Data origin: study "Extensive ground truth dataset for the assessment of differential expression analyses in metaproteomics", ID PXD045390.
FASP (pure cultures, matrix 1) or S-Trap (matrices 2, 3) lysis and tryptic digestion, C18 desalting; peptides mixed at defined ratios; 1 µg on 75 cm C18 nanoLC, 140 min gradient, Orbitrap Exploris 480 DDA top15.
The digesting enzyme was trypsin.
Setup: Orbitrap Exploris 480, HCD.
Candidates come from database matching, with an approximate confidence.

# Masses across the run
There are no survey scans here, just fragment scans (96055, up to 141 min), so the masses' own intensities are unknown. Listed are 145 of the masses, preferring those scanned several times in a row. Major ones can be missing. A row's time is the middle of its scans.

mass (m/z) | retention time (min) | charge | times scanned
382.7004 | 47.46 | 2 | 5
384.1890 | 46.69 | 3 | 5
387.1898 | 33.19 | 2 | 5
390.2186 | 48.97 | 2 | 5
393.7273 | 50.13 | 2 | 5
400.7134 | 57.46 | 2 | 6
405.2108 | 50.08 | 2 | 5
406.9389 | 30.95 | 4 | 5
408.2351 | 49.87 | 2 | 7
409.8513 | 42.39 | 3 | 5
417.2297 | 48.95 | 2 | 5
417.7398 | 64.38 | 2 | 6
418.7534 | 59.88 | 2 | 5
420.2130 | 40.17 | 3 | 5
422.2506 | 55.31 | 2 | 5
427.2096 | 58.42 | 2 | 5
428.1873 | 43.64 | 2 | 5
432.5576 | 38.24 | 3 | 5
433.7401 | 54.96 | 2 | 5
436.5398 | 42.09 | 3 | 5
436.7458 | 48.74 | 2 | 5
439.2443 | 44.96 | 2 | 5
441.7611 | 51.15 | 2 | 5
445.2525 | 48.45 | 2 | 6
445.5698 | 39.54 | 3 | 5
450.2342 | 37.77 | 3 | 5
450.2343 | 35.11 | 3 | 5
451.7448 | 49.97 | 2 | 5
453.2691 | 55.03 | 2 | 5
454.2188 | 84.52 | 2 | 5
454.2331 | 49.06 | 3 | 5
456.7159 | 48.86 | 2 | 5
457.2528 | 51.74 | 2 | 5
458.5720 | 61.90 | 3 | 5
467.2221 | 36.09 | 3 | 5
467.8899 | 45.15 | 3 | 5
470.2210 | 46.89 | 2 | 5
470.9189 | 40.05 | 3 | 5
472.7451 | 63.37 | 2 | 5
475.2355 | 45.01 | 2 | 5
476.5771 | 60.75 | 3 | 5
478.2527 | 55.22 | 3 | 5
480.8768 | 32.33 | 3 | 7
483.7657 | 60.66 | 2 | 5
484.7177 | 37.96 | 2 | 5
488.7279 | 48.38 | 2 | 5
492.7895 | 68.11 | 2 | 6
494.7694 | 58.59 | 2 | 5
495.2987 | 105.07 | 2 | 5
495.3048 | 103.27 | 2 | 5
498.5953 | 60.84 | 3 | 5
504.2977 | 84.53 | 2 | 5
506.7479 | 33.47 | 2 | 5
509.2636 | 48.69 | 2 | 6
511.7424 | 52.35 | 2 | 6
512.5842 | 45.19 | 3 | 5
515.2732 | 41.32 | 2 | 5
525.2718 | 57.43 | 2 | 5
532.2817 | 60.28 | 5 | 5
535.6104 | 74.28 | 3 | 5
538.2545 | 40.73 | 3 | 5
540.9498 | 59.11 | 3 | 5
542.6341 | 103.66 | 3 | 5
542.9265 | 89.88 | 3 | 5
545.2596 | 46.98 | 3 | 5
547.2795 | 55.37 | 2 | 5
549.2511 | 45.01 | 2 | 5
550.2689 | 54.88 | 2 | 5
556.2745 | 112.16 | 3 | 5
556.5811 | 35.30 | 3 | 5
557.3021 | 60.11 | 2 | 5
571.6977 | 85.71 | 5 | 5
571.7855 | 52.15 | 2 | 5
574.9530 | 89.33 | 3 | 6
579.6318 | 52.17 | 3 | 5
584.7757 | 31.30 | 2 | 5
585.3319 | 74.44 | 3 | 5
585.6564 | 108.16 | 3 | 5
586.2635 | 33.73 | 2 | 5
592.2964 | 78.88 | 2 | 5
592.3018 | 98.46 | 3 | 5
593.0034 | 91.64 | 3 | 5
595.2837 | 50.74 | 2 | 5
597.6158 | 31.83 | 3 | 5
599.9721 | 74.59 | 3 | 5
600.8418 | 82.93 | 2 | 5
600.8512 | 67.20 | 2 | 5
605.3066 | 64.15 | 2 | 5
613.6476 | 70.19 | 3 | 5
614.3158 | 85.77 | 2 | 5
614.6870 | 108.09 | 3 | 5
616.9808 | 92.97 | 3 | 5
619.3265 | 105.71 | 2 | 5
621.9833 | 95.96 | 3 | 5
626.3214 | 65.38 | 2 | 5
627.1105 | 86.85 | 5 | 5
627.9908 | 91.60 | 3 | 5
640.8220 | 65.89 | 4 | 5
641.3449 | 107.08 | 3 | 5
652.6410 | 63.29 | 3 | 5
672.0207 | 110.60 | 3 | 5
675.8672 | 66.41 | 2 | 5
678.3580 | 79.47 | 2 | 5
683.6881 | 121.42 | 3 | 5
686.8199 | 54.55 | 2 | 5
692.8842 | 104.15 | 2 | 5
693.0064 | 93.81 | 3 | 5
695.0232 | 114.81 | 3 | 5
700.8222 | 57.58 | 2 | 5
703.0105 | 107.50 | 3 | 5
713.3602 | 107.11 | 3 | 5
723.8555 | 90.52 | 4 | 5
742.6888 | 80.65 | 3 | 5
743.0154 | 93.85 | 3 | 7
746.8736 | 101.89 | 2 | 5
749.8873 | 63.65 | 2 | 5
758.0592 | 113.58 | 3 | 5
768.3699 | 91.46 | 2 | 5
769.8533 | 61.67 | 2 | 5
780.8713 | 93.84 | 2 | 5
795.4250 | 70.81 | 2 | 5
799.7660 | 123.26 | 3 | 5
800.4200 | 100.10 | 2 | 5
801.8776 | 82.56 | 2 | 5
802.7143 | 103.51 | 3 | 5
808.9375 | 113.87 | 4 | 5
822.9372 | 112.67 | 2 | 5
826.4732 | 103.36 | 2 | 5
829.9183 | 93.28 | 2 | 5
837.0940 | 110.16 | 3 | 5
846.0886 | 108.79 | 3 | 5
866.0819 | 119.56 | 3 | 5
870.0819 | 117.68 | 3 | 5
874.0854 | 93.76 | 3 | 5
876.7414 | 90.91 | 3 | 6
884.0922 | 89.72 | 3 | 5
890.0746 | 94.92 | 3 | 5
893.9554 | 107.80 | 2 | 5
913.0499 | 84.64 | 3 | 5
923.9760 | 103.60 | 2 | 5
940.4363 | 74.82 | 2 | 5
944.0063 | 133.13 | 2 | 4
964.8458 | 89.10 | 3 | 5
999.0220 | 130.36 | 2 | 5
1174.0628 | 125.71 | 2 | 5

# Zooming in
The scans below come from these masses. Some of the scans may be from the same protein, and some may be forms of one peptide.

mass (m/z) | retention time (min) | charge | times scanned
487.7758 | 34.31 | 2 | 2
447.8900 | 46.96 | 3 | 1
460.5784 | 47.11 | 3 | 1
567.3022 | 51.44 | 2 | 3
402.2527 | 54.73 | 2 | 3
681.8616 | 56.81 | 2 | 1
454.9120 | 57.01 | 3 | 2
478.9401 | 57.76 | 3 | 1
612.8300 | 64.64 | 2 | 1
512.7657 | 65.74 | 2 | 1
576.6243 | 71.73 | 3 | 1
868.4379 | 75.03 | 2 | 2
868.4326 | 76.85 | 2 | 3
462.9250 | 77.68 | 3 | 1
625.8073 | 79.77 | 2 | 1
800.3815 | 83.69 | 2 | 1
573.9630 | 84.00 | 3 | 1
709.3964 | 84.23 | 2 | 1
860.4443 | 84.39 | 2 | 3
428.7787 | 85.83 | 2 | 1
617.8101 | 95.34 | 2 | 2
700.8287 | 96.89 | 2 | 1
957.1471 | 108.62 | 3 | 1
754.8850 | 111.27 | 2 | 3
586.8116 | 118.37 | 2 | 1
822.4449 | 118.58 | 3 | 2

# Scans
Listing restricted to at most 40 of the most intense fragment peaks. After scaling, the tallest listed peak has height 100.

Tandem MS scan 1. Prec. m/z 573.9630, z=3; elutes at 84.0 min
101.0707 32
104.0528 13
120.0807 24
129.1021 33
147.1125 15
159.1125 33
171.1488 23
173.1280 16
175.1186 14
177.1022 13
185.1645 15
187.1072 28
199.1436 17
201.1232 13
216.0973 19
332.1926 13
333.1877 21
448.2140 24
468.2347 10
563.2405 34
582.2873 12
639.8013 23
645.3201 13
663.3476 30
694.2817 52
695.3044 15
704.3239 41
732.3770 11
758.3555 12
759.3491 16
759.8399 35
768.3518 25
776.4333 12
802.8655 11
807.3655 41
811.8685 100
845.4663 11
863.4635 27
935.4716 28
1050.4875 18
Peak assignments: 147.1125 [y1 +K]; 663.3476 [y6]; 776.4333 [y7 +L]; 863.4635 [y8 +S]; 199.1436 [b2 +VV]; 758.3555 [b8]; 129.1021 [y1-18]; 171.1488 [a2]; 101.0707 [imm(Q)]; 104.0528 [imm(M)]
Proposed sequence: VVMAGDGQVSLGQTVMK
Reliability: probable
Protein: ATP-dependent protease subunit HslV (hslV, Q1MNB5, Rhizobium johnstonii)
Further peaks fit a co-eluting peptide: VSQEDLDKLMDDASR (3+, m/z 574.60): 175.1186 [y1]; 187.1072 [b2]; 333.1877 [y3]; 448.2140 [y4]; 563.2405 [y5]; 694.2817 [y6]; 807.3655 [y7]; 1050.4875 [y9]

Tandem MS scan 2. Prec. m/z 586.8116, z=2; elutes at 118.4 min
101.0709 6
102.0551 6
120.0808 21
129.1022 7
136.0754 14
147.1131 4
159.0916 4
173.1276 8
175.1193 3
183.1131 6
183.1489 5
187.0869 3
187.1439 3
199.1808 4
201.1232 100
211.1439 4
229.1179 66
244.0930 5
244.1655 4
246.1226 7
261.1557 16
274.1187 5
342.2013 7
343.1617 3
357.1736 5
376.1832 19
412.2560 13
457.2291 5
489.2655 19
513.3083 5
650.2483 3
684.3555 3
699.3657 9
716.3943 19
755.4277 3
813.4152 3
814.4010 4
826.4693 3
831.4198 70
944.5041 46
Peak assignments: 147.1131 [y1 +K]; 261.1557 [y3 +GG]; 376.1832 [y4 +D]; 489.2655 [y5 +L]; 716.3943 [y7 +QV]; 831.4198 [y8 +D]; 944.5041 [y9 +L]; 229.1179 [b2 +DL]; 342.2013 [b3 +L]; 457.2291 [b4 +D]; 684.3555 [b6 +QV]; 129.1022 [y1-18]; 699.3657 [y7-17]; 813.4152 [y8-18]; 814.4010 [y8-17]; 201.1232 [a2]; 244.0930 [internal-DQ]; 343.1617 [internal-DQV]; 357.1736 [internal-LDQ]; 101.0709 [imm(Q)]
Proposed sequence: DLLDQVLDGGK
Reliability: confident
Protein: Transmembrane protein (RL3183, Q1MEF6, Rhizobium johnstonii)

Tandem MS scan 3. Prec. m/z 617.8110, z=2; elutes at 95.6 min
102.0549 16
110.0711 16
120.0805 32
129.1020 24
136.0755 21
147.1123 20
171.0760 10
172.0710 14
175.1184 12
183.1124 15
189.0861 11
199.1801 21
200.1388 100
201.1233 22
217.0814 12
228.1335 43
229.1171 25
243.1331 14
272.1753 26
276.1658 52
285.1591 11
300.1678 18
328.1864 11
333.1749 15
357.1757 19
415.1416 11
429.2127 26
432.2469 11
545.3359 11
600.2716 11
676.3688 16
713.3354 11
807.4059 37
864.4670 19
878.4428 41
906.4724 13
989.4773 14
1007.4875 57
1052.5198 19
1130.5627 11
Peak assignments: 147.1123 [y1 +K]; 333.1749 [y3 +AD]; 432.2469 [y4 +V]; 676.3688 [y6 +ML]; 807.4059 [y7 +M]; 878.4428 [y8 +A]; 1007.4875 [y9 +E]; 228.1335 [b2 +NL]; 357.1757 [b3 +E]; 129.1020 [y1-18]; 989.4773 [y9-18]; 200.1388 [a2]; 243.1331 [internal-LE]; 102.0549 [imm(E)]
Proposed sequence: NLEAMMLVADK
Reliability: confident
Protein: ATP-dependent protease subunit HslV (hslV, Q1MNB5, Rhizobium johnstonii)

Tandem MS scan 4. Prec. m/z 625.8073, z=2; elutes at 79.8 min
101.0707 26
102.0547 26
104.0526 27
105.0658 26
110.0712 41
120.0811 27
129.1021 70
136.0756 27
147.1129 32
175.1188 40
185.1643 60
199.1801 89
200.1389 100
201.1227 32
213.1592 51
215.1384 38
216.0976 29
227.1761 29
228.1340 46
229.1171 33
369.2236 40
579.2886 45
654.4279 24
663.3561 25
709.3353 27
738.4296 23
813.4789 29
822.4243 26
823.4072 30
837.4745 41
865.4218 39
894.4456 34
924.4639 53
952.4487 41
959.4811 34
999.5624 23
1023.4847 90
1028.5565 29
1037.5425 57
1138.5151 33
Against scan 3, this peptide measures about 15.99 Da heavier. Recurring here: that scan's b2 and y1. Moved by the same mass: that scan's y7 to 823.4072, y8 to 894.4456, y9 to 1023.4847.
Peak assignments: 147.1129 [y1 +K]; 823.4072 [y7]; 894.4456 [y8 +A]; 1023.4847 [y9 +E]; 228.1340 [b2 +NL]; 129.1021 [y1-18]; 959.4811 [y9-64]; 200.1389 [a2]; 102.0547 [imm(E)]; 104.0526 [imm(M)]
Proposed sequence: NLEAMM[Oxidation]LVADK
Reliability: possible
Not ruled out: NLEAM[Oxidation]MLVADK (possible)
The site of the modification is ambiguous.
Protein: ATP-dependent protease subunit HslV (hslV, Q1MNB5, Rhizobium johnstonii)
Further peaks fit a co-eluting peptide: IDASGYEFPPR (2+, m/z 626.30): 175.1188 [y1]; 229.1171 [b2]; 369.2236 [y3]; 865.4218 [y7]; 952.4487 [y8]; 1138.5151 [y10]

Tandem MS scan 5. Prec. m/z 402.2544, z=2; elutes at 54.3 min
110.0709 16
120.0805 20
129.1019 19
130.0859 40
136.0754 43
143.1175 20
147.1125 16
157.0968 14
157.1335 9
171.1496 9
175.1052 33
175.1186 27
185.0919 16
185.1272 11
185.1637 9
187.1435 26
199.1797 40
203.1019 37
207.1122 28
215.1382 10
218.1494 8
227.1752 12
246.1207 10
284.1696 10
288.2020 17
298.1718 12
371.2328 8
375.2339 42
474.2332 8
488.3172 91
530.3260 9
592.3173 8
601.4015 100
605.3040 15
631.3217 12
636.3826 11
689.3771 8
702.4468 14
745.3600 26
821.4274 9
Peak assignments: 175.1186 [y1 +R]; 375.2339 [y3 +TV]; 488.3172 [y4 +I]; 601.4015 [y5 +I]; 702.4468 [y6 +T]; 203.1019 [b2 +TT]; 185.0919 [b2-18]; 298.1718 [b3-18]; 175.1052 [a2]; 187.1435 [internal-TI-28]; 199.1797 [internal-II-28]; 215.1382 [internal-TI]; 227.1752 [internal-II]
Proposed sequence: TTIITVR
Reliability: probable
Protein: ATP-dependent protease subunit HslV (hslV, Q1MNB5, Rhizobium johnstonii)

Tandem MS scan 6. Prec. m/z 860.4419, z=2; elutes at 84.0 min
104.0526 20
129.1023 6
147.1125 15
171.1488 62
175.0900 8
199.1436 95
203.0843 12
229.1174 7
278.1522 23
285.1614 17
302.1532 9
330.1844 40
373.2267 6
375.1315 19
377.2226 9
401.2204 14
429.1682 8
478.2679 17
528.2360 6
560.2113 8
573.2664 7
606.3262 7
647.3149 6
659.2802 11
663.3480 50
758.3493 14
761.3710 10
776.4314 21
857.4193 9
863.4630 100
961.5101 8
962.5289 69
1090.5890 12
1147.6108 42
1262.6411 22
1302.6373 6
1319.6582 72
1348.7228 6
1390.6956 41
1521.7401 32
The same neutral mass as scan 1, at another charge and at about the same time. The peaks in common include scan 1's b2, b8, y1, y6, y7 and y8.
Peak assignments: 147.1125 [y1 +K]; 278.1522 [y2 +M]; 377.2226 [y3 +V]; 478.2679 [y4 +T]; 606.3262 [y5 +Q]; 663.3480 [y6 +G]; 776.4314 [y7 +L]; 863.4630 [y8 +S]; 962.5289 [y9 +V]; 1090.5890 [y10 +Q]; 1147.6108 [y11 +G]; 1262.6411 [y12 +D]; 1319.6582 [y13 +G]; 1390.6956 [y14 +A]; 1521.7401 [y15 +M]; 761.3710 [y15(2+)]; 199.1436 [b2 +VV]; 330.1844 [b3 +M]; 401.2204 [b4 +A]; 573.2664 [b6 +GD]; 758.3493 [b8 +GQ]; 857.4193 [b9 +V]; 129.1023 [y1-18]; 1302.6373 [y13-17]; 171.1488 [a2]; 373.2267 [a4]; 175.0900 [internal-MA-28]; 203.0843 [internal-MA]; 302.1532 [internal-VMA]; 375.1315 [internal-MAGD]; 104.0526 [imm(M)]
Proposed sequence: VVMAGDGQVSLGQTVMK
Reliability: confident
Protein: ATP-dependent protease subunit HslV (hslV, Q1MNB5, Rhizobium johnstonii)

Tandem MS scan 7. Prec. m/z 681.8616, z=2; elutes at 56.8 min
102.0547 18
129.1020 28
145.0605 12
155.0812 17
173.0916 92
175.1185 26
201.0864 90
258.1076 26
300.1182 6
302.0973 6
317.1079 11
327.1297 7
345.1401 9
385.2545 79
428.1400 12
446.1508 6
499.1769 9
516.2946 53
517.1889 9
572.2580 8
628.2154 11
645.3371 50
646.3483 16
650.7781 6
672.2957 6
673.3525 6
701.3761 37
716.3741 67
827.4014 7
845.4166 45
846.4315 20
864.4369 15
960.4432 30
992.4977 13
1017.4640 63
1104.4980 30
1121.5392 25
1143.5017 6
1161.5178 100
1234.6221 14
Peak assignments: 175.1185 [y1 +R]; 701.3761 [y6]; 864.4369 [y7 +Y]; 992.4977 [y8 +Q]; 1121.5392 [y9 +E]; 1234.6221 [y10 +L]; 673.3525 [prec-17(2+)]; 102.0547 [imm(E)]
Proposed sequence: KLEQYPGQLMR
Reliability: confident
Protein: ATP-dependent protease subunit HslV (hslV, Q1MNB5, Rhizobium johnstonii)
Further peaks fit a co-eluting peptide: AEGSGDEAEMPIR (2+, m/z 681.30): 201.0864 [b2]; 258.1076 [b3]; 345.1401 [b4]; 385.2545 [y3]; 516.2946 [y4]; 517.1889 [b6]; 645.3371 [y5]; 716.3741 [y6]; 845.4166 [y7]; 960.4432 [y8]; 1017.4640 [y9]; 1104.4980 [y10]; 1161.5178 [y11]

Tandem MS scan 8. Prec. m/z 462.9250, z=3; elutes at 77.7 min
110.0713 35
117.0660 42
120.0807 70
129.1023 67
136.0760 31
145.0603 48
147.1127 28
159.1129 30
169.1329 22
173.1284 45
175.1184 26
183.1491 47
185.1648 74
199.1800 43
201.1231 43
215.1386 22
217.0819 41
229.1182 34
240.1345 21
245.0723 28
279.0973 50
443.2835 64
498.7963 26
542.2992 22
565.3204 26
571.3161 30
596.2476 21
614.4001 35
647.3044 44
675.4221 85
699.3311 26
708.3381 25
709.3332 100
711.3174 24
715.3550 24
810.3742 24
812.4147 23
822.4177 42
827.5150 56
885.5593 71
Peak assignments: 147.1127 [y1 +K]; 675.4221 [y6]; 885.5593 [y8 +PI]; 443.2835 [y8(2+)]; 565.3204 [y10(2+) +DE]; 145.0603 [b2 +GS]; 129.1023 [y1-18]; 498.7963 [y9-18(2+)]; 240.1345 [b3-18]; 117.0660 [a2]
Proposed sequence: GSIDEPIGMVLKK
Reliability: probable
Protein: Transmembrane protein (RL3183, Q1MEF6, Rhizobium johnstonii)

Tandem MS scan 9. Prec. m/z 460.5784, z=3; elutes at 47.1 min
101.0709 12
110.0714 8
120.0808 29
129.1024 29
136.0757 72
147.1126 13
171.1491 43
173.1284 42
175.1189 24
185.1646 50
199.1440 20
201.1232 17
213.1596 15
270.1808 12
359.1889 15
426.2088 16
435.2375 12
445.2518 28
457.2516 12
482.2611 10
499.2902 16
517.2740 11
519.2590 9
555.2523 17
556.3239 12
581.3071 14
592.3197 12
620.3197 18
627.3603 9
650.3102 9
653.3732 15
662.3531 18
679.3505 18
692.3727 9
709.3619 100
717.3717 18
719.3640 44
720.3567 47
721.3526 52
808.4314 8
Peak assignments: 175.1189 [y1 +R]; 435.2375 [y3 +LM[Oxidation]]; 620.3197 [y5 +GQ]; 717.3717 [y6 +P]; 359.1889 [y6(2+)]; 499.2902 [b4]; 662.3531 [b5 +Y]; 556.3239 [y5-64]; 653.3732 [y6-64]; 482.2611 [b4-17]; 101.0709 [imm(Q)]; 136.0757 [imm(Y)]
Proposed sequence: KLEQYPGQLM[Oxidation]R at M+1
Reliability: confident
Protein: ATP-dependent protease subunit HslV (hslV, Q1MNB5, Rhizobium johnstonii)

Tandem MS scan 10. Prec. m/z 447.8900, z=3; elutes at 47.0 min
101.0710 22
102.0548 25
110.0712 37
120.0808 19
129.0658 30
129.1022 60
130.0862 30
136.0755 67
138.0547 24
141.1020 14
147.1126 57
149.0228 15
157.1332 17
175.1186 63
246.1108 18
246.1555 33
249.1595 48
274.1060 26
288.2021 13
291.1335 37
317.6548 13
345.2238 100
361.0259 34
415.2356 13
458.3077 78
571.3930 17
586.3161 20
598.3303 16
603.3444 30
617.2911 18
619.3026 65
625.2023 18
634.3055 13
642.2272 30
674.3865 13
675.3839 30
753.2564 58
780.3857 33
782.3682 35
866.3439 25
Peak assignments: 175.1186 [y1 +R]; 246.1555 [y2 +A]; 345.2238 [y3 +V]; 458.3077 [y4 +L]; 571.3930 [y5 +L]; 625.2023 [b5-18]; 753.2564 [b6-18]; 866.3439 [b7-18]; 102.0548 [a1]; 101.0710 [imm(Q)]; 110.0712 [imm(H)]
Proposed sequence: EC[Carbamidomethyl]SHEQLLVAR
Reliability: confident
Protein: Transmembrane protein (RL3183, Q1MEF6, Rhizobium johnstonii)

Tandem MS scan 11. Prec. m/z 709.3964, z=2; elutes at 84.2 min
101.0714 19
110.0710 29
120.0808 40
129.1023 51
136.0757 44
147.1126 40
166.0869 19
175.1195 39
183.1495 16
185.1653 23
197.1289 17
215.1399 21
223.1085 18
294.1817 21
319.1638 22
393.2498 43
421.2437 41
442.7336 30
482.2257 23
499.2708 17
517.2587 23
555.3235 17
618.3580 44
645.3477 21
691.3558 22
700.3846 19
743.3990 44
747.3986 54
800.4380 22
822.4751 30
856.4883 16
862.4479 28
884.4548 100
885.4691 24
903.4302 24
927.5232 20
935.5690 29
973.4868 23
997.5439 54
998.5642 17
Peak assignments: 175.1195 [y1 +R]; 618.3580 [y6]; 747.3986 [y7 +E]; 884.4548 [y8 +H]; 442.7336 [y8(2+)]; 997.5439 [y9 +L]; 499.2708 [y9(2+)]; 421.2437 [b4]; 800.4380 [b7 +LHE]; 294.1817 [a3]; 393.2498 [a4]; 700.3846 [prec-18(2+)]; 101.0714 [imm(Q)]; 110.0710 [imm(H)]
Proposed sequence: [Gln->pyro-Glu]-QPLVLHEGTSVVR
Reliability: probable
Protein: Transmembrane protein (RL3183, Q1MEF6, Rhizobium johnstonii)

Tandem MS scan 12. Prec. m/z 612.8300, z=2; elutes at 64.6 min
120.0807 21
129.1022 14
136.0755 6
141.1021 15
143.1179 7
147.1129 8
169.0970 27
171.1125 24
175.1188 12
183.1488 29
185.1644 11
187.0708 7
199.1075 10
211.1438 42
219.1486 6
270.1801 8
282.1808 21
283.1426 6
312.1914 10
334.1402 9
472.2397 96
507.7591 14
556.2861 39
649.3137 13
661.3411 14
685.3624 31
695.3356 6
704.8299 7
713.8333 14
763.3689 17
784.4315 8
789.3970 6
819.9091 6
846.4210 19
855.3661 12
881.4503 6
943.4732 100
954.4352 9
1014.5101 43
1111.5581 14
Peak assignments: 175.1188 [y1 +R]; 661.3411 [y6]; 789.3970 [y7 +Q]; 846.4210 [y8 +G]; 943.4732 [y9 +P]; 472.2397 [y9(2+)]; 1014.5101 [y10 +A]; 507.7591 [y10(2+)]; 1111.5581 [y11 +P]; 556.2861 [y11(2+)]; 211.1438 [b2 +IP]; 282.1808 [b3 +A]; 183.1488 [a2]; 141.1021 [internal-PA-28]; 169.0970 [internal-PA]
Proposed sequence: IPAPGQSAWAAR
Reliability: confident
Protein: AMP nucleosidase (RL0438, Q1MM73, Rhizobium johnstonii)
Further peaks fit a co-eluting peptide: VAVVC[Carbamidomethyl]GYGDVGK (2+, m/z 612.31): 147.1129 [y1]; 171.1125 [b2]; 270.1801 [b3]; 695.3356 [y7]; 855.3661 [y8]; 954.4352 [y9]

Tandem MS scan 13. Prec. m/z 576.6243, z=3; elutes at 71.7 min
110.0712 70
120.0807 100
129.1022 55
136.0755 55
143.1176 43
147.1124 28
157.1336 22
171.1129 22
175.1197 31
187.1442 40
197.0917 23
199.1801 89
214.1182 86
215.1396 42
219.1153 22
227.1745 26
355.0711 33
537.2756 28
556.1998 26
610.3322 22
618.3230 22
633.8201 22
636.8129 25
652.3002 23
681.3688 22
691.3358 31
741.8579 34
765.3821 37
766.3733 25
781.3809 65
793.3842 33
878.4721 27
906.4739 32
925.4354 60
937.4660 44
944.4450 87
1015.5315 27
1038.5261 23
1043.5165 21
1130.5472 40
Peak assignments: 147.1124 [y1 +K]; 618.3230 [y5]; 781.3809 [y6 +Y]; 944.4450 [y7 +Y]; 1043.5165 [y8 +V]; 1130.5472 [y9 +S]; 636.8129 [y11(2+) +AA]; 214.1182 [b2 +VN]; 129.1022 [y1-18]; 197.0917 [b2-17]; 136.0755 [imm(Y)]
Proposed sequence: VNLEAASVYYDEARK
Reliability: confident
Protein: AMP nucleosidase (RL0438, Q1MM73, Rhizobium johnstonii)
Further peaks fit a co-eluting peptide: QSGDGEFTTDGGHHIIDASFGR (4+, m/z 576.76): 175.1197 [y1]; 537.2756 [y5]; 652.3002 [y6]; 765.3821 [y7]; 878.4721 [y8]; 1015.5315 [y9]

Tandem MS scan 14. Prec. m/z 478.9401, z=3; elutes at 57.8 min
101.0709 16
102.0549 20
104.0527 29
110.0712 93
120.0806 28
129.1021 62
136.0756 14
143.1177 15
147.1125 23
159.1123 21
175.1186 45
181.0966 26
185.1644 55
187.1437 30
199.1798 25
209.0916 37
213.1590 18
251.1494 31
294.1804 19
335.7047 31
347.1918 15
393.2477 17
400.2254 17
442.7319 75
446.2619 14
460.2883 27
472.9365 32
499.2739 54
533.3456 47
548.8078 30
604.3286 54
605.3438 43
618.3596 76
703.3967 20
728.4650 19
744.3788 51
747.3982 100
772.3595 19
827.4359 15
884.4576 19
Compared with scan 11, this peptide measures about 17.02 Da heavier. Recurring here: that scan's y1, y6, y7, y8, y8(2+) and y9(2+).
Peak assignments: 175.1186 [y1 +R]; 460.2883 [y4 +SVV]; 618.3596 [y6 +GT]; 747.3982 [y7 +E]; 884.4576 [y8 +H]; 442.7319 [y8(2+)]; 499.2739 [y9(2+) +L]; 548.8078 [y10(2+) +V]; 605.3438 [y11(2+) +L]; 209.0916 [b2-17]; 533.3456 [b5-18]; 335.7047 [b6-18(2+)]; 400.2254 [b7-18(2+)]; 101.0709 [a1]; 472.9365 [prec-18(3+)]; 185.1644 [internal-LV-28]; 213.1590 [internal-LV]; 251.1494 [internal-LH]; 102.0549 [imm(E)]; 110.0712 [imm(H)]
Proposed sequence: QPLVLHEGTSVVR
Reliability: confident
Protein: Transmembrane protein (RL3183, Q1MEF6, Rhizobium johnstonii)

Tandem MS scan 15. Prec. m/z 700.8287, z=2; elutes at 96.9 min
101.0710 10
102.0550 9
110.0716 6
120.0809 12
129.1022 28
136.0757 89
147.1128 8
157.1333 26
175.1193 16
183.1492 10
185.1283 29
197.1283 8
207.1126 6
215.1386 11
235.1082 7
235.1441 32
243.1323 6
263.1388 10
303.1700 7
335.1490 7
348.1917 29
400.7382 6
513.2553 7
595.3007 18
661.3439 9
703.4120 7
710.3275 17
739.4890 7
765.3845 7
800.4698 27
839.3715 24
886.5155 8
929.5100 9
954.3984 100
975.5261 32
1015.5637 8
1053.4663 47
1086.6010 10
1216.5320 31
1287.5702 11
Peak assignments: 175.1193 [y1 +R]; 335.1490 [y2 +C[Carbamidomethyl]]; 595.3007 [y4 +FL]; 710.3275 [y5 +D]; 839.3715 [y6 +E]; 954.3984 [y7 +D]; 1053.4663 [y8 +V]; 1216.5320 [y9 +Y]; 1287.5702 [y10 +A]; 185.1283 [b2 +LA]; 348.1917 [b3 +Y]; 157.1333 [a2]; 207.1126 [internal-AY-28]; 235.1082 [internal-AY]; 235.1441 [internal-YV-28]; 263.1388 [internal-YV]; 102.0550 [imm(E)]; 120.0809 [imm(F)]; 136.0757 [imm(Y)]
Proposed sequence: LAYVDEDFLC[Carbamidomethyl]R
Reliability: confident
Protein: AMP nucleosidase (RL0438, Q1MM73, Rhizobium johnstonii)

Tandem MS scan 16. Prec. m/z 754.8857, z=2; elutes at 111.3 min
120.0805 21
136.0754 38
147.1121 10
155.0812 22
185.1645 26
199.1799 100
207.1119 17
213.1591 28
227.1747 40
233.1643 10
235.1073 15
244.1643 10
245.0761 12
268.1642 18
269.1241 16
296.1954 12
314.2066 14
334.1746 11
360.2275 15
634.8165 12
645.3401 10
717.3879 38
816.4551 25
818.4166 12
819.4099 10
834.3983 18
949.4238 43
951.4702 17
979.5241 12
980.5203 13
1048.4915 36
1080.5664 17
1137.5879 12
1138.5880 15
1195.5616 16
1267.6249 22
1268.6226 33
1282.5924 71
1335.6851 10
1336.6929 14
Peak assignments: 147.1121 [y1 +K]; 834.3983 [y7]; 949.4238 [y8 +D]; 1048.4915 [y9 +V]; 1195.5616 [y10 +F]; 1282.5924 [y11 +S]; 227.1747 [b2 +LI]; 314.2066 [b3 +S]; 296.1954 [b3-18]; 199.1799 [a2]; 207.1119 [internal-SF-28]; 235.1073 [internal-SF]; 334.1746 [internal-SFV]; 120.0805 [imm(F)]
Proposed sequence: LISFVDTAEEAWK
Reliability: confident
Protein: AMP nucleosidase (RL0438, Q1MM73, Rhizobium johnstonii)
Further peaks fit a co-eluting peptide: IVFIANPGNPTGTYVSVNEIR (3+, m/z 754.40): 213.1591 [b2]; 360.2275 [b3]; 717.3879 [y6]; 816.4551 [y7]; 979.5241 [y8]; 1080.5664 [y9]; 1137.5879 [y10]; 1335.6851 [y12]

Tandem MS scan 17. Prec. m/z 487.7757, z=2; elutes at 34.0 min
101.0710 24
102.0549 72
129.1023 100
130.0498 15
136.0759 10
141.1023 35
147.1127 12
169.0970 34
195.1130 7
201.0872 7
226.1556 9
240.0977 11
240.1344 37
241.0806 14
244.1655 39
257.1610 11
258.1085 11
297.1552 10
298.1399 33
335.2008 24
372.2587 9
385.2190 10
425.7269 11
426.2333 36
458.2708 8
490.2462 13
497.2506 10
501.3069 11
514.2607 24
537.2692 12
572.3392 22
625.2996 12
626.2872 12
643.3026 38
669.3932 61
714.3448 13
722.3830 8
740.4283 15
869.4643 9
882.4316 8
Peak assignments: none made
Proposed sequence: not identified
Seems to contain ions of: KQQEEAPAEKPAQQEAPAEKPK (5+, m/z 487.25): 147.1127 [y1]; 244.1655 [y2]; 257.1610 [b2]; 372.2587 [y3]; 385.2190 [b3]; 501.3069 [y4]; 514.2607 [b4]; 572.3392 [y5]; 643.3026 [b5]; 669.3932 [y6]; 714.3448 [b6]; 740.4283 [y7]; 882.4316 [b8]

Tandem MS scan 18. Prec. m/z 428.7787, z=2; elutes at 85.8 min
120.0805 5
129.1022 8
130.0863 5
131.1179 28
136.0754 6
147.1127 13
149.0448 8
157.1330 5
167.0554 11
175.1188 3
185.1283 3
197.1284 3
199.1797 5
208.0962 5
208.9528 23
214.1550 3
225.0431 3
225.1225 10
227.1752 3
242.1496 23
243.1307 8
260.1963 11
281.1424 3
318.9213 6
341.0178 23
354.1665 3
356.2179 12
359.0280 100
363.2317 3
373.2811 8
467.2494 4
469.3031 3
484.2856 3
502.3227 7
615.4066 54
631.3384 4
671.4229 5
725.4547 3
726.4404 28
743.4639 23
Peak assignments: 147.1127 [y1 +K]; 260.1963 [y2 +L]; 373.2811 [y3 +L]; 502.3227 [y4 +E]; 615.4066 [y5 +L]; 743.4639 [y6 +Q]; 242.1496 [b2 +LQ]; 129.1022 [y1-18]; 130.0863 [y1-17]; 725.4547 [y6-18]; 726.4404 [y6-17]; 363.2317 [y6-18(2+)]; 225.1225 [b2-17]; 467.2494 [b4-17]; 214.1550 [a2]; 199.1797 [internal-LL-28]; 227.1752 [internal-LL]; 356.2179 [internal-LEL]; 469.3031 [internal-LELL]
Proposed sequence: LQLELLK
Reliability: confident
Protein: AMP nucleosidase (RL0438, Q1MM73, Rhizobium johnstonii)

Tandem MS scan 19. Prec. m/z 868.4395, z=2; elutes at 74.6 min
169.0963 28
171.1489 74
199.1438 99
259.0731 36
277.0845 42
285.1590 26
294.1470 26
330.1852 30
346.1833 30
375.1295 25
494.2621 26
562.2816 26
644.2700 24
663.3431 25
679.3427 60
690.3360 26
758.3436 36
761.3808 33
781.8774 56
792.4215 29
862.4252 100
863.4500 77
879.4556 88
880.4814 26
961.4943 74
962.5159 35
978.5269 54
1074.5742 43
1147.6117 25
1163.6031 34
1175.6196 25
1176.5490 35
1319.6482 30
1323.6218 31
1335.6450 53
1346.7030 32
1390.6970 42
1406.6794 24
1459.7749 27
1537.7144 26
Compared with scan 6, this peptide measures about 16.00 Da heavier. Recurring here: scan 6's b2, b3 and b8. Shifted by that mass: that scan's y2 to 294.1470, y4 to 494.2621, y6 to 679.3427, y7 to 792.4215, y8 to 879.4556.
Peak assignments: 294.1470 [y2 +M[Oxidation]K]; 494.2621 [y4 +TV]; 679.3427 [y6 +GQ]; 792.4215 [y7 +L]; 879.4556 [y8 +S]; 978.5269 [y9 +V]; 1163.6031 [y11 +GQ]; 1335.6450 [y13 +GD]; 1406.6794 [y14 +A]; 1537.7144 [y15 +M]; 199.1438 [b2 +VV]; 330.1852 [b3 +M]; 758.3436 [b8]; 862.4252 [y8-17]; 961.4943 [y9-17]; 171.1489 [a2]; 375.1295 [internal-MAGD]
Proposed sequence: VVMAGDGQVSLGQTVM[Oxidation]K
Reliability: confident
Protein: ATP-dependent protease subunit HslV (hslV, Q1MNB5, Rhizobium johnstonii)

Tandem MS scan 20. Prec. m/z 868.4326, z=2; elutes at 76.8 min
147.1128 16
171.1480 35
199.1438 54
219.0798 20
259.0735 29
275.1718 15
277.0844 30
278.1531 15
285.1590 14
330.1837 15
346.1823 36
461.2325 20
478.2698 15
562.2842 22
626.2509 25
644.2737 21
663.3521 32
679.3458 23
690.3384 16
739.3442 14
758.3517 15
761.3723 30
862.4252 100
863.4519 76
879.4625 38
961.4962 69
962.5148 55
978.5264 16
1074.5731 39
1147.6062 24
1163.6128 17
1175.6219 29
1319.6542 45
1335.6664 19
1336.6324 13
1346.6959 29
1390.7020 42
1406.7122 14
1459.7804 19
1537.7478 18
Compared with scan 6, this peptide measures about 15.98 Da heavier. The peaks in common include that scan's y2, y4, y6, y8, y9, y11, y13 and y14. Shifted by that mass: scan 6's y15 to 1537.7478.
Peak assignments: 147.1128 [y1 +K]; 278.1531 [y2 +M]; 478.2698 [y4 +TV]; 663.3521 [y6 +GQ]; 863.4519 [y8 +SL]; 962.5148 [y9 +V]; 1147.6062 [y11 +GQ]; 1319.6542 [y13 +GD]; 1390.7020 [y14 +A]; 1537.7478 [y15 +M[Oxidation]]; 199.1438 [b2 +VV]; 346.1823 [b3 +M[Oxidation]]; 171.1480 [a2]
Proposed sequence: VVM[Oxidation]AGDGQVSLGQTVMK
Reliability: possible
Not ruled out: VVMAGDGQVSLGQTVM[Oxidation]K (unlikely)
The site of the modification is ambiguous.
Protein: ATP-dependent protease subunit HslV (hslV, Q1MNB5, Rhizobium johnstonii)
Further peaks fit a co-eluting peptide: EM[Oxidation]LGNTLVTAQTGEAGK (2+, m/z 868.43): 275.1718 [y3]; 277.0844 [b2]; 461.2325 [y5]; 562.2842 [y6]; 690.3384 [y7]; 862.4252 [y9]; 961.4962 [y10]; 1074.5731 [y11]; 1175.6219 [y12]; 1346.6959 [y14]; 1459.7804 [y15]

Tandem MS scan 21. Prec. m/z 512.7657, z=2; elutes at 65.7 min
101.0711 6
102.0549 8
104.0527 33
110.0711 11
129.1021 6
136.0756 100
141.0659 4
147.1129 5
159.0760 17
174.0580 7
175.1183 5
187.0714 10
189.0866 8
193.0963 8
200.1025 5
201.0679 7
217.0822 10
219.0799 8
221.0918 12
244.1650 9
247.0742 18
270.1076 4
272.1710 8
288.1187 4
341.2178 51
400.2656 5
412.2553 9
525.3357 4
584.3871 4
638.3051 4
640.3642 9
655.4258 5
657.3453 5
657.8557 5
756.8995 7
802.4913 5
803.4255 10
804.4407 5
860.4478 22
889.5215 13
Peak assignments: 147.1129 [y1 +K]; 244.1650 [y2 +P]; 341.2178 [y3 +P]; 412.2553 [y4 +A]; 525.3357 [y5 +L]; 640.3642 [y6 +D]; 803.4255 [y7 +Y]; 860.4478 [y8 +G]; 221.0918 [b2 +YG]; 129.1021 [y1-18]; 193.0963 [a2]; 136.0756 [imm(Y)]
Proposed sequence: YGYDLAPPK at M+1
Reliability: probable
Further peaks fit a co-eluting peptide: MDASEAQTDAHSFAALKPR (4+, m/z 512.25): 175.1183 [y1]; 247.0742 [b2]; 272.1710 [y2]; 400.2656 [y3]; 584.3871 [y5]; 655.4258 [y6]; 802.4913 [y7]; 889.5215 [y8]

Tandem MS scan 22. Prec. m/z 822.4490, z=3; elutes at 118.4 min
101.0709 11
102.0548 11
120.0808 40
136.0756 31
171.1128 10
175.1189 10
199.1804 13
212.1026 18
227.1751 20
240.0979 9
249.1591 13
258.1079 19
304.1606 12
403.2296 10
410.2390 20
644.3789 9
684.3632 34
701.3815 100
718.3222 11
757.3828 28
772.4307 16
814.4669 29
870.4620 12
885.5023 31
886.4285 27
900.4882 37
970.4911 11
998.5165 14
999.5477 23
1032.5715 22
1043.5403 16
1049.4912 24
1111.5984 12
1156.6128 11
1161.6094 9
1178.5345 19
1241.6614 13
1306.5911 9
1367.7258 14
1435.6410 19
Peak assignments: 175.1189 [y1 +R]; 304.1606 [y2 +E]; 403.2296 [y3 +V]; 644.3789 [y5 +QL]; 772.4307 [y6 +Q]; 900.4882 [y7 +Q]; 999.5477 [y8 +V]; 1241.6614 [y10 +NQ]; 227.1751 [b2 +LL]; 870.4620 [b8]; 998.5165 [b10 +AG]; 1111.5984 [b11 +L]; 199.1804 [a2]; 240.0979 [internal-EAG-18]; 258.1079 [internal-EAG]; 101.0709 [imm(Q)]; 102.0548 [imm(E)]
Proposed sequence: LLVAESQEAGLLNQVQQQLVER
Reliability: confident
Protein: Transmembrane protein (RL3183, Q1MEF6, Rhizobium johnstonii)
Further peaks fit a co-eluting peptide: APAGLPESYYEQEFALPADITGK (3+, m/z 823.07): 410.2390 [b5]; 701.3815 [y7]; 814.4669 [y8]; 885.5023 [y9]; 886.4285 [b9]; 1032.5715 [y10]; 1049.4912 [b10]; 1161.6094 [y11]; 1178.5345 [b11]; 1306.5911 [b12]; 1435.6410 [b13]

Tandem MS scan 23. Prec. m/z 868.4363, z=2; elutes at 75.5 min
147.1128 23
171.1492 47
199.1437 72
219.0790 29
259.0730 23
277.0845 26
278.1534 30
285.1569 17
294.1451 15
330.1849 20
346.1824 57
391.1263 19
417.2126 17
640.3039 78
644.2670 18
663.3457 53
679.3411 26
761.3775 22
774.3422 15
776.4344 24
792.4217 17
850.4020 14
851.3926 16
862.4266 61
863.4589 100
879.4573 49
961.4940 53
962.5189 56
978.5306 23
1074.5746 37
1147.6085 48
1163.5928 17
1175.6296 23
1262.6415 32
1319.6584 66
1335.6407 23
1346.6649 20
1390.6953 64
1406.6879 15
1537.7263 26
Relative to scan 6, the neutral mass is about 15.99 Da heavier. The peaks in common include scan 6's y6, y7, y8, y9, y11, y12, y13 and y14. Shifted by that mass: that scan's b3 to 346.1824, b4 to 417.2126, b8 to 774.3422, y15 to 1537.7263.
Peak assignments: 147.1128 [y1 +K]; 278.1534 [y2 +M]; 663.3457 [y6]; 776.4344 [y7 +L]; 863.4589 [y8 +S]; 962.5189 [y9 +V]; 1147.6085 [y11 +GQ]; 1262.6415 [y12 +D]; 1319.6584 [y13 +G]; 1390.6953 [y14 +A]; 1537.7263 [y15 +M[Oxidation]]; 199.1437 [b2 +VV]; 346.1824 [b3 +M[Oxidation]]; 417.2126 [b4 +A]; 774.3422 [b8]; 171.1492 [a2]; 219.0790 [internal-M[Oxidation]A]; 285.1569 [internal-GQV]; 391.1263 [internal-M[Oxidation]AGD]
Proposed sequence: VVM[Oxidation]AGDGQVSLGQTVMK
Reliability: confident
Protein: ATP-dependent protease subunit HslV (hslV, Q1MNB5, Rhizobium johnstonii)

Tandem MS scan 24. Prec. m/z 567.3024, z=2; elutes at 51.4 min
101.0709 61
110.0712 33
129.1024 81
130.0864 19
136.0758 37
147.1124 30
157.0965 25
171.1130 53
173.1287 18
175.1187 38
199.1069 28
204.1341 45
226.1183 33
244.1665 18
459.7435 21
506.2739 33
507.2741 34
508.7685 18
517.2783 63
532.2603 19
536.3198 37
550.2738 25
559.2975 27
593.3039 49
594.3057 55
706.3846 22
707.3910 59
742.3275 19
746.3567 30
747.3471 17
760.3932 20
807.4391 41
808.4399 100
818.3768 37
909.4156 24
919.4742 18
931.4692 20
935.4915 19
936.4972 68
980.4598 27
Peak assignments: 175.1187 [y1 +R]; 506.2739 [y4 +PAY]; 593.3039 [y5 +S]; 706.3846 [y6 +L]; 807.4391 [y7 +T]; 935.4915 [y8 +Q]; 199.1069 [b2 +TP]; 459.7435 [y8-17(2+)]; 171.1130 [a2]; 101.0709 [imm(Q)]; 136.0758 [imm(Y)]
Proposed sequence: TPQTLSPAYR
Reliability: confident
Protein: AMP nucleosidase (RL0438, Q1MM73, Rhizobium johnstonii)

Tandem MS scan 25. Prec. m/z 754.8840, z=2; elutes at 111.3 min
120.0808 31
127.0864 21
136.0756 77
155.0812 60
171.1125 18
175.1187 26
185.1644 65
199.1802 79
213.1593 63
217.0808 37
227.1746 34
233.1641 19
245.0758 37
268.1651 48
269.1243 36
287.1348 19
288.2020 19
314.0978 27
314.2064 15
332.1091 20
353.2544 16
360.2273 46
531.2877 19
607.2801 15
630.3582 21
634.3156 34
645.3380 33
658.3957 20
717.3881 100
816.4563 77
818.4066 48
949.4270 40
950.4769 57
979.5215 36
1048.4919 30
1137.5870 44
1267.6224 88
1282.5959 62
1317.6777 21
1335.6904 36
The same precursor as scan 16 and at about the same time. Shared peaks include scan 16's b2, b3, y8, y9 and y11.
Peak assignments: 949.4270 [y8]; 1048.4919 [y9 +V]; 1282.5959 [y11 +SF]; 227.1746 [b2 +LI]; 314.2064 [b3 +S]; 199.1802 [a2]; 120.0808 [imm(F)]
Proposed sequence: LISFVDTAEEAWK
Reliability: probable
Protein: AMP nucleosidase (RL0438, Q1MM73, Rhizobium johnstonii)
Further peaks fit a co-eluting peptide: IVFIANPGNPTGTYVSVNEIR (3+, m/z 754.40): 175.1187 [y1]; 213.1593 [b2]; 288.2020 [y2]; 360.2273 [b3]; 531.2877 [y4]; 630.3582 [y5]; 717.3881 [y6]; 816.4563 [y7]; 979.5215 [y8]; 1137.5870 [y10]; 1335.6904 [y12]

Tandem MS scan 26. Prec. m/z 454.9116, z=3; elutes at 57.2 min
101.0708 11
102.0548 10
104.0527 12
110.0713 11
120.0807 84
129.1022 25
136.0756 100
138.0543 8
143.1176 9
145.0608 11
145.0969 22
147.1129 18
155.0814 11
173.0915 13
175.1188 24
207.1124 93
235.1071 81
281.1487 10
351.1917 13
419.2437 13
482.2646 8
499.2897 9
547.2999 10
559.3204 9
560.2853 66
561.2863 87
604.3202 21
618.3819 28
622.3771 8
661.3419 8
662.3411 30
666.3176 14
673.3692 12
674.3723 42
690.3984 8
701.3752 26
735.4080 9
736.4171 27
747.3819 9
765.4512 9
Peak assignments: 175.1188 [y1 +R]; 419.2437 [y3 +LM]; 547.2999 [y4 +Q]; 604.3202 [y5 +G]; 701.3752 [y6 +P]; 351.1917 [y6(2+)]; 499.2897 [b4]; 662.3411 [b5 +Y]; 482.2646 [b4-17]; 101.0708 [imm(Q)]; 102.0548 [imm(E)]; 104.0527 [imm(M)]; 136.0756 [imm(Y)]
Proposed sequence: KLEQYPGQLMR
Reliability: confident
Protein: ATP-dependent protease subunit HslV (hslV, Q1MNB5, Rhizobium johnstonii)

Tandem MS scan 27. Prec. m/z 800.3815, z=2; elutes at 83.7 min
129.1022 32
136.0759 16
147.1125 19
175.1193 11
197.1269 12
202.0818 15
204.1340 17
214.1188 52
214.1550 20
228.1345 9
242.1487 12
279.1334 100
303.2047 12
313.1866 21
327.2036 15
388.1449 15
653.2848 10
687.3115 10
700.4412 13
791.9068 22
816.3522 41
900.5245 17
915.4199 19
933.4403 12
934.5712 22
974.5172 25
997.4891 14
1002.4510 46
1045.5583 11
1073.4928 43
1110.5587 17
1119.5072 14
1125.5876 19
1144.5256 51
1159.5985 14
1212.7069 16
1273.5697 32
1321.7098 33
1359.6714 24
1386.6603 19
Compared with scan 13, the neutral mass is about 128.10 Da lighter. Shared peaks include that scan's b2. Moved by the same mass: that scan's y6 to 653.2848 (y5 here), y7 to 816.3522 (y6 here), y8 to 915.4199 (y7 here), y9 to 1002.4510 (y8 here).
Peak assignments: 175.1193 [y1 +R]; 653.2848 [y5]; 816.3522 [y6 +Y]; 915.4199 [y7 +V]; 1002.4510 [y8 +S]; 1073.4928 [y9 +A]; 1144.5256 [y10 +A]; 1273.5697 [y11 +E]; 1386.6603 [y12 +L]; 214.1188 [b2 +VN]; 327.2036 [b3 +L]; 1110.5587 [b10]; 228.1345 [internal-NL]; 136.0759 [imm(Y)]
Proposed sequence: VNLEAASVYYDEAR
Reliability: confident
Protein: AMP nucleosidase (RL0438, Q1MM73, Rhizobium johnstonii)
Further peaks fit a co-eluting peptide: QIAENAGDEASIVVGK (2+, m/z 800.91): 147.1125 [y1]; 204.1340 [y2]; 242.1487 [b2]; 303.2047 [y3]; 313.1866 [b3]; 974.5172 [y10]; 1045.5583 [y11]; 1159.5985 [y12]; 1359.6714 [y14]

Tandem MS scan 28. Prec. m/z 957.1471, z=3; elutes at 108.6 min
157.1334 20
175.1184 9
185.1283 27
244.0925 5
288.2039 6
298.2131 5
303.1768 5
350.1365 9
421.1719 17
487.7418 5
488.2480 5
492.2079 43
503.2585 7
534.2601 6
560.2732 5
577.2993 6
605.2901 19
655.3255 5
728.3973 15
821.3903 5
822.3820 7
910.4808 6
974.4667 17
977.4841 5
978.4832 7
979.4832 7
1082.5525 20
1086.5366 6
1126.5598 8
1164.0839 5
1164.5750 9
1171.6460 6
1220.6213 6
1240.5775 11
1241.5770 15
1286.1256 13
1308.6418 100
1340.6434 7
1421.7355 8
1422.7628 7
Peak assignments: none made
Proposed sequence: unknown

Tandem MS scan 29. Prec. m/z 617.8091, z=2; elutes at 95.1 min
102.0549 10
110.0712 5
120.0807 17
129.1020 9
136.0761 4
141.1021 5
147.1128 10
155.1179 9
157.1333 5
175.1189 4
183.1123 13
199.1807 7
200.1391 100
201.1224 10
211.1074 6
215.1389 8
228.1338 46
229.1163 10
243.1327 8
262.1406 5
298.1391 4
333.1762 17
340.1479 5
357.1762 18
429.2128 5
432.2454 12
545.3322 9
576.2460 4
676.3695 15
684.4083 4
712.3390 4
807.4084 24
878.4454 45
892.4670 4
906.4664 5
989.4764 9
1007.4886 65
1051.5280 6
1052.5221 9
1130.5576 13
The same precursor as scan 3 and at about the same time. Recurring here: scan 3's b3, y1, y3, y4, y6, y7, y8 and y9.
Peak assignments: 147.1128 [y1 +K]; 262.1406 [y2 +D]; 333.1762 [y3 +A]; 432.2454 [y4 +V]; 545.3322 [y5 +L]; 676.3695 [y6 +M]; 807.4084 [y7 +M]; 878.4454 [y8 +A]; 1007.4886 [y9 +E]; 228.1338 [b2 +NL]; 357.1762 [b3 +E]; 129.1020 [y1-18]; 989.4764 [y9-18]; 211.1074 [b2-17]; 340.1479 [b3-17]; 200.1391 [a2]; 215.1389 [internal-LE-28]; 243.1327 [internal-LE]; 102.0549 [imm(E)]
Proposed sequence: NLEAMMLVADK
Reliability: confident
Protein: ATP-dependent protease subunit HslV (hslV, Q1MNB5, Rhizobium johnstonii)

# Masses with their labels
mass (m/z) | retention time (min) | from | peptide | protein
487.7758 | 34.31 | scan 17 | not assigned | -
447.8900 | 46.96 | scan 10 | EC[Carbamidomethyl]SHEQLLVAR | Transmembrane protein (Q1MEF6)
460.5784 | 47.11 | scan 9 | KLEQYPGQLM[Oxidation]R at M+1 | hslV
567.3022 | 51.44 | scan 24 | TPQTLSPAYR | AMP nucleosidase (Q1MM73)
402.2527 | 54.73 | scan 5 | TTIITVR | hslV
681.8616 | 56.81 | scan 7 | KLEQYPGQLMR | hslV
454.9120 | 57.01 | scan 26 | KLEQYPGQLMR | hslV
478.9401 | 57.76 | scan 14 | QPLVLHEGTSVVR | Transmembrane protein (Q1MEF6)
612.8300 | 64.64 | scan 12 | IPAPGQSAWAAR | AMP nucleosidase (Q1MM73)
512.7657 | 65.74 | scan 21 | YGYDLAPPK at M+1 | -
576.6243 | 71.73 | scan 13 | VNLEAASVYYDEARK | AMP nucleosidase (Q1MM73)
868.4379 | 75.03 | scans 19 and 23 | VVMAGDGQVSLGQTVM[Oxidation]K | hslV
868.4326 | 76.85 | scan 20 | VVM[Oxidation]AGDGQVSLGQTVMK (site uncertain) | hslV
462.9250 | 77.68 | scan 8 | GSIDEPIGMVLKK | Transmembrane protein (Q1MEF6)
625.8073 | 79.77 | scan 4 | NLEAMM[Oxidation]LVADK (site uncertain) | hslV
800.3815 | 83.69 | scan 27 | VNLEAASVYYDEAR | AMP nucleosidase (Q1MM73)
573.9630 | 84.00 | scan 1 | VVMAGDGQVSLGQTVMK | hslV
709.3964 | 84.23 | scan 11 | [Gln->pyro-Glu]-QPLVLHEGTSVVR | Transmembrane protein (Q1MEF6)
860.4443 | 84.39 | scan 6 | VVMAGDGQVSLGQTVMK | hslV
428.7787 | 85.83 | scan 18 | LQLELLK | AMP nucleosidase (Q1MM73)
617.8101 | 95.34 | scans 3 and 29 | NLEAMMLVADK | hslV
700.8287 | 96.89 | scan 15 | LAYVDEDFLC[Carbamidomethyl]R | AMP nucleosidase (Q1MM73)
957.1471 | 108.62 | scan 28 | not assigned | -
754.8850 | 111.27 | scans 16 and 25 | LISFVDTAEEAWK | AMP nucleosidase (Q1MM73)
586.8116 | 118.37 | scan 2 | DLLDQVLDGGK | Transmembrane protein (Q1MEF6)
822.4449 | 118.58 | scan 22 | LLVAESQEAGLLNQVQQQLVER | Transmembrane protein (Q1MEF6)

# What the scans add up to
- Scans 1, 3, 4, 5, 6, 7, 9, 19, 20, 23, 26 and 29: 4 peptides of ATP-dependent protease subunit HslV (hslV, Q1MNB5, Rhizobium johnstonii). These scans cover residues 2-8, 13-29, 64-74 and 91-101 of its 175 residues.
- Scans 2, 8, 10, 11, 14 and 22: 5 peptides of Transmembrane protein (RL3183, Q1MEF6, Rhizobium johnstonii). These scans cover residues 196-217, 254-288 and 297-309 of its 443 residues.
- Scans 12, 13, 15, 16, 18, 24, 25 and 27: 7 peptides of AMP nucleosidase (RL0438, Q1MM73, Rhizobium johnstonii). These scans cover residues 35-55, 63-69, 91-102, 108-122 and 266-278 of its 288 residues.